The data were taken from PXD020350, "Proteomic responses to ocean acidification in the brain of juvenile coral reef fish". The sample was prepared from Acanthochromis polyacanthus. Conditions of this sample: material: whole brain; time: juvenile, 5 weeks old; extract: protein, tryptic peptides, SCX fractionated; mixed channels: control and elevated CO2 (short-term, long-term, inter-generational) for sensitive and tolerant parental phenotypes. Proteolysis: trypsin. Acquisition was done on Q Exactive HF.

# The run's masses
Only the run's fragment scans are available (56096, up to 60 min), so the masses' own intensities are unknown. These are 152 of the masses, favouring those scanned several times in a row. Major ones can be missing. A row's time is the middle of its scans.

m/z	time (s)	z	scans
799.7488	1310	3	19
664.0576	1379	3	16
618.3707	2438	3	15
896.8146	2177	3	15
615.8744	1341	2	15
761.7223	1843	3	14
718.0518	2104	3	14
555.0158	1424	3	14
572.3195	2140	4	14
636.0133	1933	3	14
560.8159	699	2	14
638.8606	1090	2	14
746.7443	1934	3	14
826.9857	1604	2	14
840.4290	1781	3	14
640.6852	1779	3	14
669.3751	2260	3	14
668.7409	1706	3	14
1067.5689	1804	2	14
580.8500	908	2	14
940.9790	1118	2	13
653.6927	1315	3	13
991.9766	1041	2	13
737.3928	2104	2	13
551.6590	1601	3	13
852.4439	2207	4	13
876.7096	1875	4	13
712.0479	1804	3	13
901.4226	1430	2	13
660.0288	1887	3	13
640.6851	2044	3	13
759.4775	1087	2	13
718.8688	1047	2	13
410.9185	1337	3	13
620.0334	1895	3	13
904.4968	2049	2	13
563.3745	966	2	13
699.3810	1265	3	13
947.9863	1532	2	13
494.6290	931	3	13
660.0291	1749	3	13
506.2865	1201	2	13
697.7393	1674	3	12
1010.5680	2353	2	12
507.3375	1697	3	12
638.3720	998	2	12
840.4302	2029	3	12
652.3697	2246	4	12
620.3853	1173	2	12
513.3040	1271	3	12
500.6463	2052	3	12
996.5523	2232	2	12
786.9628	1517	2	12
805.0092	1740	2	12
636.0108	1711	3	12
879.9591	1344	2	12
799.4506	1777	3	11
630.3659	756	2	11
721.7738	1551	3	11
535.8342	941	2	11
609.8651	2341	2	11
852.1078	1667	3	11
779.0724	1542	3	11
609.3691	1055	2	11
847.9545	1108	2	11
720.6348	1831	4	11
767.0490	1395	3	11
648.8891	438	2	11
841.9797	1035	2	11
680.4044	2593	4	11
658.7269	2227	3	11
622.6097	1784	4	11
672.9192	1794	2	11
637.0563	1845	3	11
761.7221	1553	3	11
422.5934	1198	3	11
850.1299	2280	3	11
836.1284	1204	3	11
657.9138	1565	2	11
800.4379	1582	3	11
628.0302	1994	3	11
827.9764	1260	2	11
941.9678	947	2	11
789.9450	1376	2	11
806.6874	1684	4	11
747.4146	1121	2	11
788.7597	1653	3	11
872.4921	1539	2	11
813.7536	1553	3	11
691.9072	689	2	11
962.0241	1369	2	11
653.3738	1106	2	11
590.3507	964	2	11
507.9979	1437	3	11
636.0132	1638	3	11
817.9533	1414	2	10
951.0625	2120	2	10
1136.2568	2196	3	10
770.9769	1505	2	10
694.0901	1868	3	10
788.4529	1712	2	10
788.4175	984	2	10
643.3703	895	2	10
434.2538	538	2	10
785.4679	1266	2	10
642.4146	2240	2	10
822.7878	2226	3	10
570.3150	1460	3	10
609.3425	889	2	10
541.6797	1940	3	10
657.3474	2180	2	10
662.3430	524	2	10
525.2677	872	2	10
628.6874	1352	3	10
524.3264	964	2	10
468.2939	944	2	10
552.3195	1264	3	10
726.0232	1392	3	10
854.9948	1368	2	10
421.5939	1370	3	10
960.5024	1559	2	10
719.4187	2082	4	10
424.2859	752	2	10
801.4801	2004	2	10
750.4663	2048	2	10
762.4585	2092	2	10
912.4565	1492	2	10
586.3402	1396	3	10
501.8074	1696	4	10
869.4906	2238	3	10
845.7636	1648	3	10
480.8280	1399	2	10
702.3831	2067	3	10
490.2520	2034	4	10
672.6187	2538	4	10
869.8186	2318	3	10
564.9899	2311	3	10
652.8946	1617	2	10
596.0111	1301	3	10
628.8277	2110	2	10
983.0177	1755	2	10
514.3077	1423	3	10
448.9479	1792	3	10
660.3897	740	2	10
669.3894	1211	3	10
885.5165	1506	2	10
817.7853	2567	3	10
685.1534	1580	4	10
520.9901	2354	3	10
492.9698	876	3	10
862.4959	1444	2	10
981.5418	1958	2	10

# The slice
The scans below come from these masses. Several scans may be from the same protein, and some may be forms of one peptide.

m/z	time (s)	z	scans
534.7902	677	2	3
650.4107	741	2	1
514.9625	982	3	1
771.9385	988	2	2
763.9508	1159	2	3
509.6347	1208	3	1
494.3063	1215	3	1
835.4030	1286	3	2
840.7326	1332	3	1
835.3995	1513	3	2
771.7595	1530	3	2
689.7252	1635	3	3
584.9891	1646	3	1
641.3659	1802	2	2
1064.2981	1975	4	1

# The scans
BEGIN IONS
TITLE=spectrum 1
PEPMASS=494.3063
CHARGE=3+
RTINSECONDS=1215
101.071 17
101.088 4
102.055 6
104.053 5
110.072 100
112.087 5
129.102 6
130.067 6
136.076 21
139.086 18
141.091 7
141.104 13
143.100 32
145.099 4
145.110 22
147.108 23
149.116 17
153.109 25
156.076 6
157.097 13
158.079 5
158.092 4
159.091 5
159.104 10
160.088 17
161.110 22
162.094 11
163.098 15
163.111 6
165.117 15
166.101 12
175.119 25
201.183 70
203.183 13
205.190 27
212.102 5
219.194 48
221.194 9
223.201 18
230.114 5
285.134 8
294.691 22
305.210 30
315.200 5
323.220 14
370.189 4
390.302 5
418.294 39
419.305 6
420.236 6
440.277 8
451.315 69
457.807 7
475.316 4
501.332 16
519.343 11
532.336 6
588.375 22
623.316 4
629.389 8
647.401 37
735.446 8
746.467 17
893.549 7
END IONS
Assigned peaks: 451.315 is y1 +K[+304.2054] | 588.375 is y2 +H | 294.691 is y2 2+ | 735.446 is y3 +F | 418.294 is b1 +[+304.2054]-L | 519.343 is b2 +T | 647.401 is b3 +Q | 746.467 is b4 +V | 501.332 is b2-H2O | 629.389 is b3-H2O | 390.302 is a1 | 101.071 is Q immonium | 110.072 is H immonium | 305.210 is intact tag
ID: [+304.2054]-LTQVFHK[+304.2054] - very strong

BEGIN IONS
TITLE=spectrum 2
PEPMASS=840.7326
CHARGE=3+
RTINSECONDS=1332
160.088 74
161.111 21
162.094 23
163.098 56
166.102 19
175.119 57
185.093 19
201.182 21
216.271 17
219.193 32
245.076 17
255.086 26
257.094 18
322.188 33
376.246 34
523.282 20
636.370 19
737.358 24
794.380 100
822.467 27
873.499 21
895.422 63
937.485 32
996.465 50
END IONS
Assigned peaks: 175.119 is y1 +R | 322.188 is y2 +F | 737.358 is y7 | 794.380 is y8 +G | 895.422 is y9 +T | 996.465 is y10 +T | 376.246 is b1 +[+304.2054]-A | 523.282 is b2 +M[+15.9949] | 636.370 is b3 +I | 822.467 is b5 +SV | 937.485 is b6 +D | 873.499 is b6-CH4SO | 245.076 is int(DE)
ID: [+304.2054]-AM[+15.9949]ISVDEQSGDATTGGGATEFR - very strong

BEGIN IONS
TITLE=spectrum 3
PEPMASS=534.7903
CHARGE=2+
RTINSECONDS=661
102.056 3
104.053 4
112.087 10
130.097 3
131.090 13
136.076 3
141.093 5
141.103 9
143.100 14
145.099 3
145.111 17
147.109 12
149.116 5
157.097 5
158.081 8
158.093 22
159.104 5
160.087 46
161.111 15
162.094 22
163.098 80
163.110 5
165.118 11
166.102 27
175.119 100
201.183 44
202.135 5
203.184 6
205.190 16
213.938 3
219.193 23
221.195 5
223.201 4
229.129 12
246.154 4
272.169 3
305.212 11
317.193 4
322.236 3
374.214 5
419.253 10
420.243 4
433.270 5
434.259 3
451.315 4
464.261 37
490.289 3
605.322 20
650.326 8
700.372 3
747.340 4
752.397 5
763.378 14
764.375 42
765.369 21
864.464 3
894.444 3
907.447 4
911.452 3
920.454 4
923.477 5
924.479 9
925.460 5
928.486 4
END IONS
Assigned peaks: 175.119 is y1 +R | 246.154 is y2 +A | 317.193 is y3 +A | 464.261 is y4 +F | 650.326 is y6 +AD | 419.253 is b1 +[+304.2054]-N | 490.289 is b2 +A | 605.322 is b3 +D | 752.397 is b4 +F | 158.093 is y1-NH3 | 229.129 is y2-NH3 | 112.087 is R-NH3 immonium | 305.212 is intact tag
ID: [+304.2054]-NADFAAR - very strong

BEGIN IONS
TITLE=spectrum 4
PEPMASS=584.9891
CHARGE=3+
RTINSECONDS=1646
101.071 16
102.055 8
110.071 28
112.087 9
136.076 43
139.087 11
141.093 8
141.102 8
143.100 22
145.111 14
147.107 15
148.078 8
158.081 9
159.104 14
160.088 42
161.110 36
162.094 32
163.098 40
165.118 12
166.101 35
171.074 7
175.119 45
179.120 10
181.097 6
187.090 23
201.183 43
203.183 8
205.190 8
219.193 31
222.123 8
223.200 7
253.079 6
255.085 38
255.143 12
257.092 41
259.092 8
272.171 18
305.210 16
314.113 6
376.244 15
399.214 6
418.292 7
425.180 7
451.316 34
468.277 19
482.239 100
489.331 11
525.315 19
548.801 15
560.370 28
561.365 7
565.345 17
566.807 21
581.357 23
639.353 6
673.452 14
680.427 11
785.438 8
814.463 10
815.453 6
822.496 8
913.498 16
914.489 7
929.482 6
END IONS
Assigned peaks: 175.119 is y1 +R | 272.171 is y2 +P | 525.315 is y5 +PGV | 639.353 is y6 +N | 468.277 is b1 +[+304.2054]-Y | 581.357 is b2 +I | 680.427 is b3 +V | 822.496 is b5 +AA | 255.143 is y2-NH3 | 102.055 is E immonium | 112.087 is R-NH3 immonium | 136.076 is Y immonium | 305.210 is intact tag
ID: [+304.2054]-YIVAAYENPGVPR - very strong

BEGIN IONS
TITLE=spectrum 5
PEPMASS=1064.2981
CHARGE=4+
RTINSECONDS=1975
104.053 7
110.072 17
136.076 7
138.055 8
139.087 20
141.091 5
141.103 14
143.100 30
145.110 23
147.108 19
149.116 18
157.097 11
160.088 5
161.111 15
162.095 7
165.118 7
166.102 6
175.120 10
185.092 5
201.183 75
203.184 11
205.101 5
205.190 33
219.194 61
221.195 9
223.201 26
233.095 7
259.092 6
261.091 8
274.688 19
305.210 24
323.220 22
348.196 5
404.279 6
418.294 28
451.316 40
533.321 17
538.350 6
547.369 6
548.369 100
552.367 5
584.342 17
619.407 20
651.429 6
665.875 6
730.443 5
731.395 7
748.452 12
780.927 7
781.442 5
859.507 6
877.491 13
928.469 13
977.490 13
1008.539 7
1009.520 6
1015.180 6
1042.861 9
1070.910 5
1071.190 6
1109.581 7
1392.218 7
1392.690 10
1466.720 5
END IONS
Assigned peaks: none
ID: none found

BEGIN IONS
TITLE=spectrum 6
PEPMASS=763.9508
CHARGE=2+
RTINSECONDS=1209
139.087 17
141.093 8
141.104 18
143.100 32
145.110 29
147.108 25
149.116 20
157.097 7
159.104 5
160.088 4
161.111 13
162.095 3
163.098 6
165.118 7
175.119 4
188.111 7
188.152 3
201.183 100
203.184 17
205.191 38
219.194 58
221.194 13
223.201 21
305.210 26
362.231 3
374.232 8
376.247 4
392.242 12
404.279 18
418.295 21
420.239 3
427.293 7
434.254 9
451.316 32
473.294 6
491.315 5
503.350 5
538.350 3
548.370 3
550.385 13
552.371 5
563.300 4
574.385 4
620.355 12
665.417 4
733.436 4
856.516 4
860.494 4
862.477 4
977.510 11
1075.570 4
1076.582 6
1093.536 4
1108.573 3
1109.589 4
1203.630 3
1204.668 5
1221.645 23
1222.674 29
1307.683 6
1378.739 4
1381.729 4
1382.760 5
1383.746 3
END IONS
Assigned peaks: 451.316 is y1 +K[+304.2054] | 550.385 is y2 +V | 665.417 is y3 +D | 392.242 is b1 +[+304.2054]-S | 491.315 is b2 +V | 620.355 is b3 +E | 733.436 is b4 +L | 862.477 is b5 +E | 977.510 is b6 +D | 1076.582 is b7 +V | 473.294 is b2-H2O | 305.210 is intact tag
ID: [+304.2054]-SVELEDVK[+304.2054] - strong

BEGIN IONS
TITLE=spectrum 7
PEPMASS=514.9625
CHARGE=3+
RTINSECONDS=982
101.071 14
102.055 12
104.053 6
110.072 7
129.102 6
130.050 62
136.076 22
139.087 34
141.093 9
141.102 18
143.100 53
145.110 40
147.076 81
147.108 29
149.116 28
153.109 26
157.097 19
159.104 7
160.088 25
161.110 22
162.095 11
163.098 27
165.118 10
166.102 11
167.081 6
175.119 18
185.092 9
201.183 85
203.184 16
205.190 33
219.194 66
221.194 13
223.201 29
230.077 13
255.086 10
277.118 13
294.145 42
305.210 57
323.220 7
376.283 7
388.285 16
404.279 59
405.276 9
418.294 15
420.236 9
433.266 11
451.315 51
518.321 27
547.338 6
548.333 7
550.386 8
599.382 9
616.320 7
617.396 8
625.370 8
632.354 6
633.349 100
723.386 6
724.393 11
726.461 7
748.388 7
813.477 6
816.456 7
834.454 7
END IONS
Assigned peaks: 147.076 is y1 +Q | 294.145 is y2 +F | 813.477 is y4 +SK[+304.2054] | 404.279 is b1 +[+304.2054]-V | 518.321 is b2 +N | 633.349 is b3 +D | 625.370 is b6 2+ +PSK[+304.2054] | 130.050 is y1-NH3 | 277.118 is y2-NH3 | 616.320 is b3-NH3 | 376.283 is a1 | 101.071 is Q immonium | 305.210 is intact tag
ID: [+304.2054]-VNDPSK[+304.2054]FQ - very strong

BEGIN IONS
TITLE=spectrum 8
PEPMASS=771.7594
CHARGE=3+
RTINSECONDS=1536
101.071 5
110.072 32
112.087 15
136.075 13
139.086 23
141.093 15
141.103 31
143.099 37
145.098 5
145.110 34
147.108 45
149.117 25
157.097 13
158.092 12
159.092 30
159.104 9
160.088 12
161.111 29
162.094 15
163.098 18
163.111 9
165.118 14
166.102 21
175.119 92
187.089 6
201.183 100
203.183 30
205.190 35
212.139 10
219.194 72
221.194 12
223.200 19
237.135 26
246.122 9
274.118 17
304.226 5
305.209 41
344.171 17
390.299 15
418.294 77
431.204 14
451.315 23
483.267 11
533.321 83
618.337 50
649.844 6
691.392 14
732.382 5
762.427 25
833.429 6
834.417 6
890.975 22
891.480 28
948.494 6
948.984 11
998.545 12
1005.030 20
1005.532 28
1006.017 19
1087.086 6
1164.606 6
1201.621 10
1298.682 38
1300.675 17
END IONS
Assigned peaks: 175.119 is y1 +R | 618.337 is y5 | 732.382 is y6 +N | 833.429 is y7 +T | 1201.621 is y11 | 1298.682 is y12 +P | 649.844 is y12 2+ | 890.975 is y17 2+ | 948.494 is y18 2+ +D | 418.294 is b1 +[+304.2054]-L | 533.321 is b2 +D | 691.392 is b4 +TG | 762.427 is b5 +A | 158.092 is y1-NH3 | 344.171 is y2-NH3 | 431.204 is y3-NH3 | 998.545 is b7-NH3 | 390.299 is a1 | 112.087 is R-NH3 immonium | 159.092 is W immonium | 891.480 is y17 2+ isotope
ID: [+304.2054]-LDTGAPRPPATVTNAVSWR - very strong

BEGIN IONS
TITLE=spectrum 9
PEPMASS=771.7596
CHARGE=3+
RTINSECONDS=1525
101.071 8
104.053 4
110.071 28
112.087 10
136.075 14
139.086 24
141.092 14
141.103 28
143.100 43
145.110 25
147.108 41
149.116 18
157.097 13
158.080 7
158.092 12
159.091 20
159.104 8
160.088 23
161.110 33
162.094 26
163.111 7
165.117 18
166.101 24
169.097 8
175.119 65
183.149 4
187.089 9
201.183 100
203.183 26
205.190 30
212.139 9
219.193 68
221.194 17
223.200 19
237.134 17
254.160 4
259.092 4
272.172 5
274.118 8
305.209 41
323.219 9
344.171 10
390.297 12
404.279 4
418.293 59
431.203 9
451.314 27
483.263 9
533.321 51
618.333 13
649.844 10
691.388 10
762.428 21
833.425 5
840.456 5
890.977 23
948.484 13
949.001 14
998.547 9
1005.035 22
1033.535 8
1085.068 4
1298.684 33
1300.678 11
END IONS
Same precursor as scan 8 and at about the same time. The peaks in common include that scan's b5, y1, y5, y7, y12, y12 2+, y17 2+ and y18 2+.
Assigned peaks: 175.119 is y1 +R | 618.333 is y5 | 833.425 is y7 +TN | 1033.535 is y9 +TV | 1298.684 is y12 +PPA | 649.844 is y12 2+ | 840.456 is y16 2+ | 890.977 is y17 2+ +T | 948.484 is y18 2+ +D | 418.293 is b1 +[+304.2054]-L | 533.321 is b2 +D | 691.388 is b4 +TG | 762.428 is b5 +A | 158.092 is y1-NH3 | 344.171 is y2-NH3 | 431.203 is y3-NH3 | 998.547 is b7-NH3 | 390.297 is a1 | 112.087 is R-NH3 immonium | 159.091 is W immonium | 305.209 is intact tag
ID: [+304.2054]-LDTGAPRPPATVTNAVSWR - very strong

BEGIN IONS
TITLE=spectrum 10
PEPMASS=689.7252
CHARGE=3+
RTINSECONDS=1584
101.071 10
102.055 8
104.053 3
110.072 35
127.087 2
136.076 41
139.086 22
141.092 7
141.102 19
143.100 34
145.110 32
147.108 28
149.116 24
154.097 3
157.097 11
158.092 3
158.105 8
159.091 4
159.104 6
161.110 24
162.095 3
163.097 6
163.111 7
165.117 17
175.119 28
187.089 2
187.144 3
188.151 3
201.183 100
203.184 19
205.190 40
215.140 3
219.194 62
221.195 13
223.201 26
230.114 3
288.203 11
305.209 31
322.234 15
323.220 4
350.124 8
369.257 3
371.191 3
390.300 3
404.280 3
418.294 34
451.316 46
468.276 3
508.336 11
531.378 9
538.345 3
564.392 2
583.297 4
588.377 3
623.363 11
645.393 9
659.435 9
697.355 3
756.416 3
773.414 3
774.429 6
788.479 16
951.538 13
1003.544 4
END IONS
Assigned peaks: 451.316 is y1 +K[+304.2054] | 588.377 is y2 +H | 645.393 is y3 +G | 774.429 is y4 +E | 1003.544 is y6 +TQ | 418.294 is b1 +[+304.2054]-I | 531.378 is b2 +L | 659.435 is b3 +Q | 788.479 is b4 +E | 951.538 is b5 +Y | 756.416 is y4-H2O | 390.300 is a1 | 371.191 is int(LQE) | 101.071 is Q immonium | 102.055 is E immonium | 110.072 is H immonium | 136.076 is Y immonium | 305.209 is intact tag
ID: [+304.2054]-ILQEYITQEGHK[+304.2054] - very strong

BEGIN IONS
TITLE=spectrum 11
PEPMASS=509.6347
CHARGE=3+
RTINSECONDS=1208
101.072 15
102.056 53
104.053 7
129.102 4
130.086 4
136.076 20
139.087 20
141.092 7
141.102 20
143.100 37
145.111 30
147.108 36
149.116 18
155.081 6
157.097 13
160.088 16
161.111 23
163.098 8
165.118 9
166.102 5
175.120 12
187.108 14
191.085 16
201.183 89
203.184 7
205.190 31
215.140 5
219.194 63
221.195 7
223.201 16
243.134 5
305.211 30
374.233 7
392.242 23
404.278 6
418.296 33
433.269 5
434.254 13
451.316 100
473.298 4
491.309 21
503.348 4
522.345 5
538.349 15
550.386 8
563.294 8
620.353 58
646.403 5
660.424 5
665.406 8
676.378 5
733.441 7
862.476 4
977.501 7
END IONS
The same neutral mass as scan 6, in a different charge state and at about the same time. Recurring here: that scan's b2, b3, b4, b5, b6, y1, y2 and y3.
Assigned peaks: 451.316 is y1 +K[+304.2054] | 550.386 is y2 +V | 665.406 is y3 +D | 392.242 is b1 +[+304.2054]-S | 491.309 is b2 +V | 620.353 is b3 +E | 733.441 is b4 +L | 862.476 is b5 +E | 977.501 is b6 +D | 473.298 is b2-H2O | 102.056 is E immonium | 305.211 is intact tag
ID: [+304.2054]-SVELEDVK[+304.2054] - very strong

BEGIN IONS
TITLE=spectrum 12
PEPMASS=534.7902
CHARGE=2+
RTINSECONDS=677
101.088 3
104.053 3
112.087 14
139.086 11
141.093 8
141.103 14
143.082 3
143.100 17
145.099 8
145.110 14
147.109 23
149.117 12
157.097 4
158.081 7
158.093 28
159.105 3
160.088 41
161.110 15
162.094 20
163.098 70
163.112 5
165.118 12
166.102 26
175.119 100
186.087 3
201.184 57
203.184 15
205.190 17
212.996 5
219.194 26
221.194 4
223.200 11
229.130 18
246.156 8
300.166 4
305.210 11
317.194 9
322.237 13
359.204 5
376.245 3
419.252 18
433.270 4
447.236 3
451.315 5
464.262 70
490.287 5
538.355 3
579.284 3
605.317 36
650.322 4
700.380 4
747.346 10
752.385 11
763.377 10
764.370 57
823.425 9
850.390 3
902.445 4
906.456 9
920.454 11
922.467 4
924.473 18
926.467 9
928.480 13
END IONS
The same precursor as scan 3 and at about the same time. The peaks in common include scan 3's b2, b3, b4, y1, y2, y3, y4 and y6.
Assigned peaks: 175.119 is y1 +R | 246.156 is y2 +A | 317.194 is y3 +A | 464.262 is y4 +F | 579.284 is y5 +D | 650.322 is y6 +A | 419.252 is b1 +[+304.2054]-N | 490.287 is b2 +A | 605.317 is b3 +D | 752.385 is b4 +F | 823.425 is b5 +A | 158.093 is y1-NH3 | 229.130 is y2-NH3 | 300.166 is y3-NH3 | 447.236 is y4-NH3 | 112.087 is R-NH3 immonium | 305.210 is intact tag
ID: [+304.2054]-NADFAAR - very strong

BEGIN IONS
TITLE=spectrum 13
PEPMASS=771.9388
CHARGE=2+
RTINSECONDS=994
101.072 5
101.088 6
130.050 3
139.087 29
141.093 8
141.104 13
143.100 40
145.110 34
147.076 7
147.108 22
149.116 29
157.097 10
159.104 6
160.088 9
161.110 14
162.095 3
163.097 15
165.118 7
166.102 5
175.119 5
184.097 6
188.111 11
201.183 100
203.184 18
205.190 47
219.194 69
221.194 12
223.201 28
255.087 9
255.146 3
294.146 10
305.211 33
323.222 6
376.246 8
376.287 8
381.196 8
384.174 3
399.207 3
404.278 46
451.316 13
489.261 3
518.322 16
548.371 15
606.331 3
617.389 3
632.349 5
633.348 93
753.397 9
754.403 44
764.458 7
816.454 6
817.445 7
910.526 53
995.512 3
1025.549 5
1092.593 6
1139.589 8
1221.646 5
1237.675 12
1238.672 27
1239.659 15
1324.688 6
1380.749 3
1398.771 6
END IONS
Same neutral mass as scan 7, at another charge and at about the same time. Recurring here: that scan's b1, b2, b3, y1 and y2.
Assigned peaks: 147.076 is y1 +Q | 294.146 is y2 +F | 910.526 is y5 +PSK[+304.2054] | 1025.549 is y6 +D | 1139.589 is y7 +N | 404.278 is b1 +[+304.2054]-V | 518.322 is b2 +N | 633.348 is b3 +D | 817.445 is b5 +PS | 130.050 is y1-NH3 | 376.287 is a1 | 617.389 is int(PSK[+304.2054]) | 764.458 is int(PSK[+304.2054]F) | 101.072 is Q immonium | 305.211 is intact tag
ID: [+304.2054]-VNDPSK[+304.2054]FQ - very strong

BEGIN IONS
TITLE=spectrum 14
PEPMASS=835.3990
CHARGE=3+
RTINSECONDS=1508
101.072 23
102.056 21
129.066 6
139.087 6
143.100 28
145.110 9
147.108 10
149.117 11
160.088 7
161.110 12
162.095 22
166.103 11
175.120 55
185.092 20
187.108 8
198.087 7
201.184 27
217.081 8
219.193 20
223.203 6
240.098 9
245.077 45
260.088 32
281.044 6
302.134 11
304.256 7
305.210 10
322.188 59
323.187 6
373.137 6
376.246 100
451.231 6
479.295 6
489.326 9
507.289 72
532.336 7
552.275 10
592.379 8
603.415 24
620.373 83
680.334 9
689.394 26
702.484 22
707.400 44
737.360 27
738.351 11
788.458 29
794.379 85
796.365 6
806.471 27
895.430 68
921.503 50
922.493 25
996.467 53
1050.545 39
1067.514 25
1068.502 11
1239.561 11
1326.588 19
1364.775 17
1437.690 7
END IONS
Compared with scan 2, the neutral mass is about 16.00 Da lighter. Recurring here: scan 2's b1, y1, y2, y7, y8, y9 and y10. Moved by the same mass: scan 2's b2 to 507.289, b3 to 620.373, b5 to 806.471, b6 to 921.503.
Assigned peaks: 175.120 is y1 +R | 322.188 is y2 +F | 451.231 is y3 +E | 552.275 is y4 +T | 680.334 is y6 +GA | 737.360 is y7 +G | 794.379 is y8 +G | 895.430 is y9 +T | 996.467 is y10 +T | 1067.514 is y11 +A | 1239.561 is y13 +GD | 1326.588 is y14 +S | 376.246 is b1 +[+304.2054]-A | 507.289 is b2 +M | 620.373 is b3 +I | 707.400 is b4 +S | 806.471 is b5 +V | 921.503 is b6 +D | 1050.545 is b7 +E | 1437.690 is b11 | 689.394 is b4-H2O | 788.458 is b5-H2O | 479.295 is a2 | 592.379 is a3 | 129.066 is int(GA) | 187.108 is int(SV) | 217.081 is int(DE-CO) | 245.077 is int(DE) | 260.088 is int(SGD) | 302.134 is int(SVD) | 373.137 is int(DEQ) | 101.072 is Q immonium | 102.056 is E immonium | 305.210 is intact tag
ID: [+304.2054]-AMISVDEQSGDATTGGGATEFR - very strong

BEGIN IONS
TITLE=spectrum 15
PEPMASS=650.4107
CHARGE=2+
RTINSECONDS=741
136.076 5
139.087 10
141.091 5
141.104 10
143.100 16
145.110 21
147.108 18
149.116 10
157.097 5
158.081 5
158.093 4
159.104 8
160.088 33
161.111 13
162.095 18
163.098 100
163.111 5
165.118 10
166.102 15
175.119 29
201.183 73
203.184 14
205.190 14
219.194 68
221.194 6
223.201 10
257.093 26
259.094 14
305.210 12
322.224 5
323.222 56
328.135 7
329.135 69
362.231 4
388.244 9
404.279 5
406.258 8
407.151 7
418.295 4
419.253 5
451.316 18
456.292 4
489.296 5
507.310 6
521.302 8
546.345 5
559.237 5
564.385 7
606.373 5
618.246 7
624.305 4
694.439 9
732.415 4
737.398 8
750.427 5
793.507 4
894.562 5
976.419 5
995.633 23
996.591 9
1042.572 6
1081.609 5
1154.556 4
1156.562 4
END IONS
Assigned peaks: 451.316 is y1 +K[+304.2054] | 694.439 is y4 +GSV | 793.507 is y5 +V | 894.562 is y6 +T | 406.258 is b1 +[+304.2054]-T | 507.310 is b2 +T | 606.373 is b3 +V | 750.427 is b5 +GS | 489.296 is b2-H2O | 732.415 is b5-H2O | 305.210 is intact tag
ID: [+304.2054]-TTVGSVK[+304.2054] - strong

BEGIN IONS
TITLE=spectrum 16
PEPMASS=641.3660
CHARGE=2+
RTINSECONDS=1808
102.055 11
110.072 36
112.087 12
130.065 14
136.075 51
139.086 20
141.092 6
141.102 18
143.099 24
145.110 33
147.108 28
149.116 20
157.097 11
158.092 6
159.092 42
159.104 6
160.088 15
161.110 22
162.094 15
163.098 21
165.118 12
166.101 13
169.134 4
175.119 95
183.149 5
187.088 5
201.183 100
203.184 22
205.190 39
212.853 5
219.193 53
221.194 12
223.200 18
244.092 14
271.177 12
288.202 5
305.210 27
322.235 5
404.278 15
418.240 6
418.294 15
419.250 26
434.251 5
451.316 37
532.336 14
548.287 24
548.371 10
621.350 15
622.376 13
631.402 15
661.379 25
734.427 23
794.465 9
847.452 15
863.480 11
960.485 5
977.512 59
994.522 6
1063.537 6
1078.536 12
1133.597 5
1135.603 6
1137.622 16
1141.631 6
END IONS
Assigned peaks: 175.119 is y1 +R | 288.202 is y2 +I | 621.350 is y4 +WF | 734.427 is y5 +I | 863.480 is y6 +E | 419.250 is b1 +[+304.2054]-N | 548.287 is b2 +E | 661.379 is b3 +I | 847.452 is b4 +W | 994.522 is b5 +F | 158.092 is y1-NH3 | 271.177 is y2-NH3 | 418.240 is y3-NH3 | 977.512 is b5-NH3 | 102.055 is E immonium | 112.087 is R-NH3 immonium | 159.092 is W immonium | 305.210 is intact tag
ID: [+304.2054]-NEIWFIR - very strong

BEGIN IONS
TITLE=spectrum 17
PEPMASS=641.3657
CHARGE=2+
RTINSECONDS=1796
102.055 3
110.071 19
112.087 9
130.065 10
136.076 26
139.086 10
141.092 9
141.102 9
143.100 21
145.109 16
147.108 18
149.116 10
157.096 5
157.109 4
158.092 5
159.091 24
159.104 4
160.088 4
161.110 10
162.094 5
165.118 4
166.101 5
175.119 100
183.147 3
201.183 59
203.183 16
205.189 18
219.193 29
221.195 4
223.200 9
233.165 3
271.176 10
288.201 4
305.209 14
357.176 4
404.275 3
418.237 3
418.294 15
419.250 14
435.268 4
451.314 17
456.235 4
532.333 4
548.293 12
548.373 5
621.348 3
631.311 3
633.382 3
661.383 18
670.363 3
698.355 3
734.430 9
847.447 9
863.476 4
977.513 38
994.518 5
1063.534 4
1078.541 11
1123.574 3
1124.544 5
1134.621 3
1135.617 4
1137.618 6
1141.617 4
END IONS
The same precursor as scan 16 and at about the same time. The peaks in common include scan 16's b3, b4, b5, y1, y2, y4, y5 and y6.
Assigned peaks: 175.119 is y1 +R | 288.201 is y2 +I | 435.268 is y3 +F | 621.348 is y4 +W | 734.430 is y5 +I | 863.476 is y6 +E | 419.250 is b1 +[+304.2054]-N | 548.293 is b2 +E | 661.383 is b3 +I | 847.447 is b4 +W | 994.518 is b5 +F | 157.109 is y1-H2O | 158.092 is y1-NH3 | 271.176 is y2-NH3 | 418.237 is y3-NH3 | 977.513 is b5-NH3 | 633.382 is a3 | 102.055 is E immonium | 112.087 is R-NH3 immonium | 159.091 is W immonium | 305.209 is intact tag
ID: [+304.2054]-NEIWFIR - very strong

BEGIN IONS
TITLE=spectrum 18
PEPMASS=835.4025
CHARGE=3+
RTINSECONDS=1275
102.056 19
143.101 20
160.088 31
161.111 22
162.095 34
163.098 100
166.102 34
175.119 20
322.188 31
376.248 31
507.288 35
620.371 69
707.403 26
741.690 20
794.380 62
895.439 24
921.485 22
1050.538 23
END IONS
The same precursor as scan 14, but 4 min earlier. The peaks in common include scan 14's b2, b3, b4, b6, b7, y1, y2 and y8.
Assigned peaks: 175.119 is y1 +R | 322.188 is y2 +F | 794.380 is y8 | 376.248 is b1 +[+304.2054]-A | 507.288 is b2 +M | 620.371 is b3 +I | 707.403 is b4 +S | 921.485 is b6 +VD | 1050.538 is b7 +E | 102.056 is E immonium
ID: [+304.2054]-AMISVDEQSGDATTGGGATEFR - strong

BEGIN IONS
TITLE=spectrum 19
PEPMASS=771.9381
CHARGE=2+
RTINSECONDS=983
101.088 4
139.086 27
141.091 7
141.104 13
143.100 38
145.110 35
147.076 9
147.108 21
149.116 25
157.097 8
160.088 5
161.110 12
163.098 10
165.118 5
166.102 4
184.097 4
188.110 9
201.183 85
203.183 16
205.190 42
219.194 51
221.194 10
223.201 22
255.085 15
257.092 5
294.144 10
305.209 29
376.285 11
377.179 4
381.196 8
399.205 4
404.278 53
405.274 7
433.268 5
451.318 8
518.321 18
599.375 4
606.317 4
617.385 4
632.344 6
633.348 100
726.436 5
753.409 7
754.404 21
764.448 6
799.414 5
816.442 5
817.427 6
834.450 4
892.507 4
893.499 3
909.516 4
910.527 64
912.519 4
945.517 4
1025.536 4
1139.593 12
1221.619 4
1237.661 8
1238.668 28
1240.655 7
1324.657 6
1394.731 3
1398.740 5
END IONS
The same precursor as scan 13 and at about the same time. Shared peaks include scan 13's b1, b2, b3, b5, y1, y2, y5 and y7.
Assigned peaks: 147.076 is y1 +Q | 294.144 is y2 +F | 726.436 is y3 +K[+304.2054] | 910.527 is y5 +PS | 1139.593 is y7 +ND | 404.278 is b1 +[+304.2054]-V | 518.321 is b2 +N | 633.348 is b3 +D | 817.427 is b5 +PS | 892.507 is y5-H2O | 893.499 is y5-NH3 | 799.414 is b5-H2O | 376.285 is a1 | 599.375 is int(PSK[+304.2054]-H2O) | 617.385 is int(PSK[+304.2054]) | 305.209 is intact tag
ID: [+304.2054]-VNDPSK[+304.2054]FQ - very strong

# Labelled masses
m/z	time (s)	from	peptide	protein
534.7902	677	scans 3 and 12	[+304.2054]-NADFAAR	Protein Z-dependent protease inhibitor-like (A0A3Q1FTK9)
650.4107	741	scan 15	[+304.2054]-TTVGSVK[+304.2054]	AP-1 complex subunit mu-1 (A0A3Q1EER1)
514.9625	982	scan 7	[+304.2054]-VNDPSK[+304.2054]FQ	Protein Z-dependent protease inhibitor-like (A0A3Q1FTK9)
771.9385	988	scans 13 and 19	[+304.2054]-VNDPSK[+304.2054]FQ	Protein Z-dependent protease inhibitor-like (A0A3Q1FTK9)
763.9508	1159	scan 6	[+304.2054]-SVELEDVK[+304.2054]	AP-1 complex subunit mu-1 (A0A3Q1EER1)
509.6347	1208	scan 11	[+304.2054]-SVELEDVK[+304.2054]	AP-1 complex subunit mu-1 (A0A3Q1EER1)
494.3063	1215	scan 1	[+304.2054]-LTQVFHK[+304.2054]	Protein Z-dependent protease inhibitor-like (A0A3Q1FTK9)
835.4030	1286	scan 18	[+304.2054]-AMISVDEQSGDATTGGGATEFR	Protein Z-dependent protease inhibitor-like (A0A3Q1FTK9)
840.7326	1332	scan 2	[+304.2054]-AM[+15.9949]ISVDEQSGDATTGGGATEFR	Protein Z-dependent protease inhibitor-like (A0A3Q1FTK9)
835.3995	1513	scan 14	[+304.2054]-AMISVDEQSGDATTGGGATEFR	Protein Z-dependent protease inhibitor-like (A0A3Q1FTK9)
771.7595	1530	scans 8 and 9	[+304.2054]-LDTGAPRPPATVTNAVSWR	AP-1 complex subunit mu-1 (A0A3Q1EER1)
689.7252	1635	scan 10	[+304.2054]-ILQEYITQEGHK[+304.2054]	AP-1 complex subunit mu-1 (A0A3Q1EER1)
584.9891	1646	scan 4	[+304.2054]-YIVAAYENPGVPR	Heme-binding protein soul4 (A0A3Q1FAW2)
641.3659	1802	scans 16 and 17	[+304.2054]-NEIWFIR	Heme-binding protein soul4 (A0A3Q1FAW2)
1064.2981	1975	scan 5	no label	-

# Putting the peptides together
- Scans 1, 2, 3, 7, 12, 13, 14, 18 and 19: 4 peptides of Protein Z-dependent protease inhibitor-like (A0A3Q1FTK9). These scans cover residues 36-42, 333-361 and 391-398 of its 398 residues.
- Scans 4, 16 and 17: 2 peptides of Heme-binding protein soul4 (A0A3Q1FAW2). These scans cover residues 248-260 and 263-269 of its 272 residues.
- Scans 6, 8, 9, 10, 11 and 15: 4 peptides of AP-1 complex subunit mu-1 (A0A3Q1EER1). These scans cover residues 117-147, 217-224 and 314-320 of its 434 residues.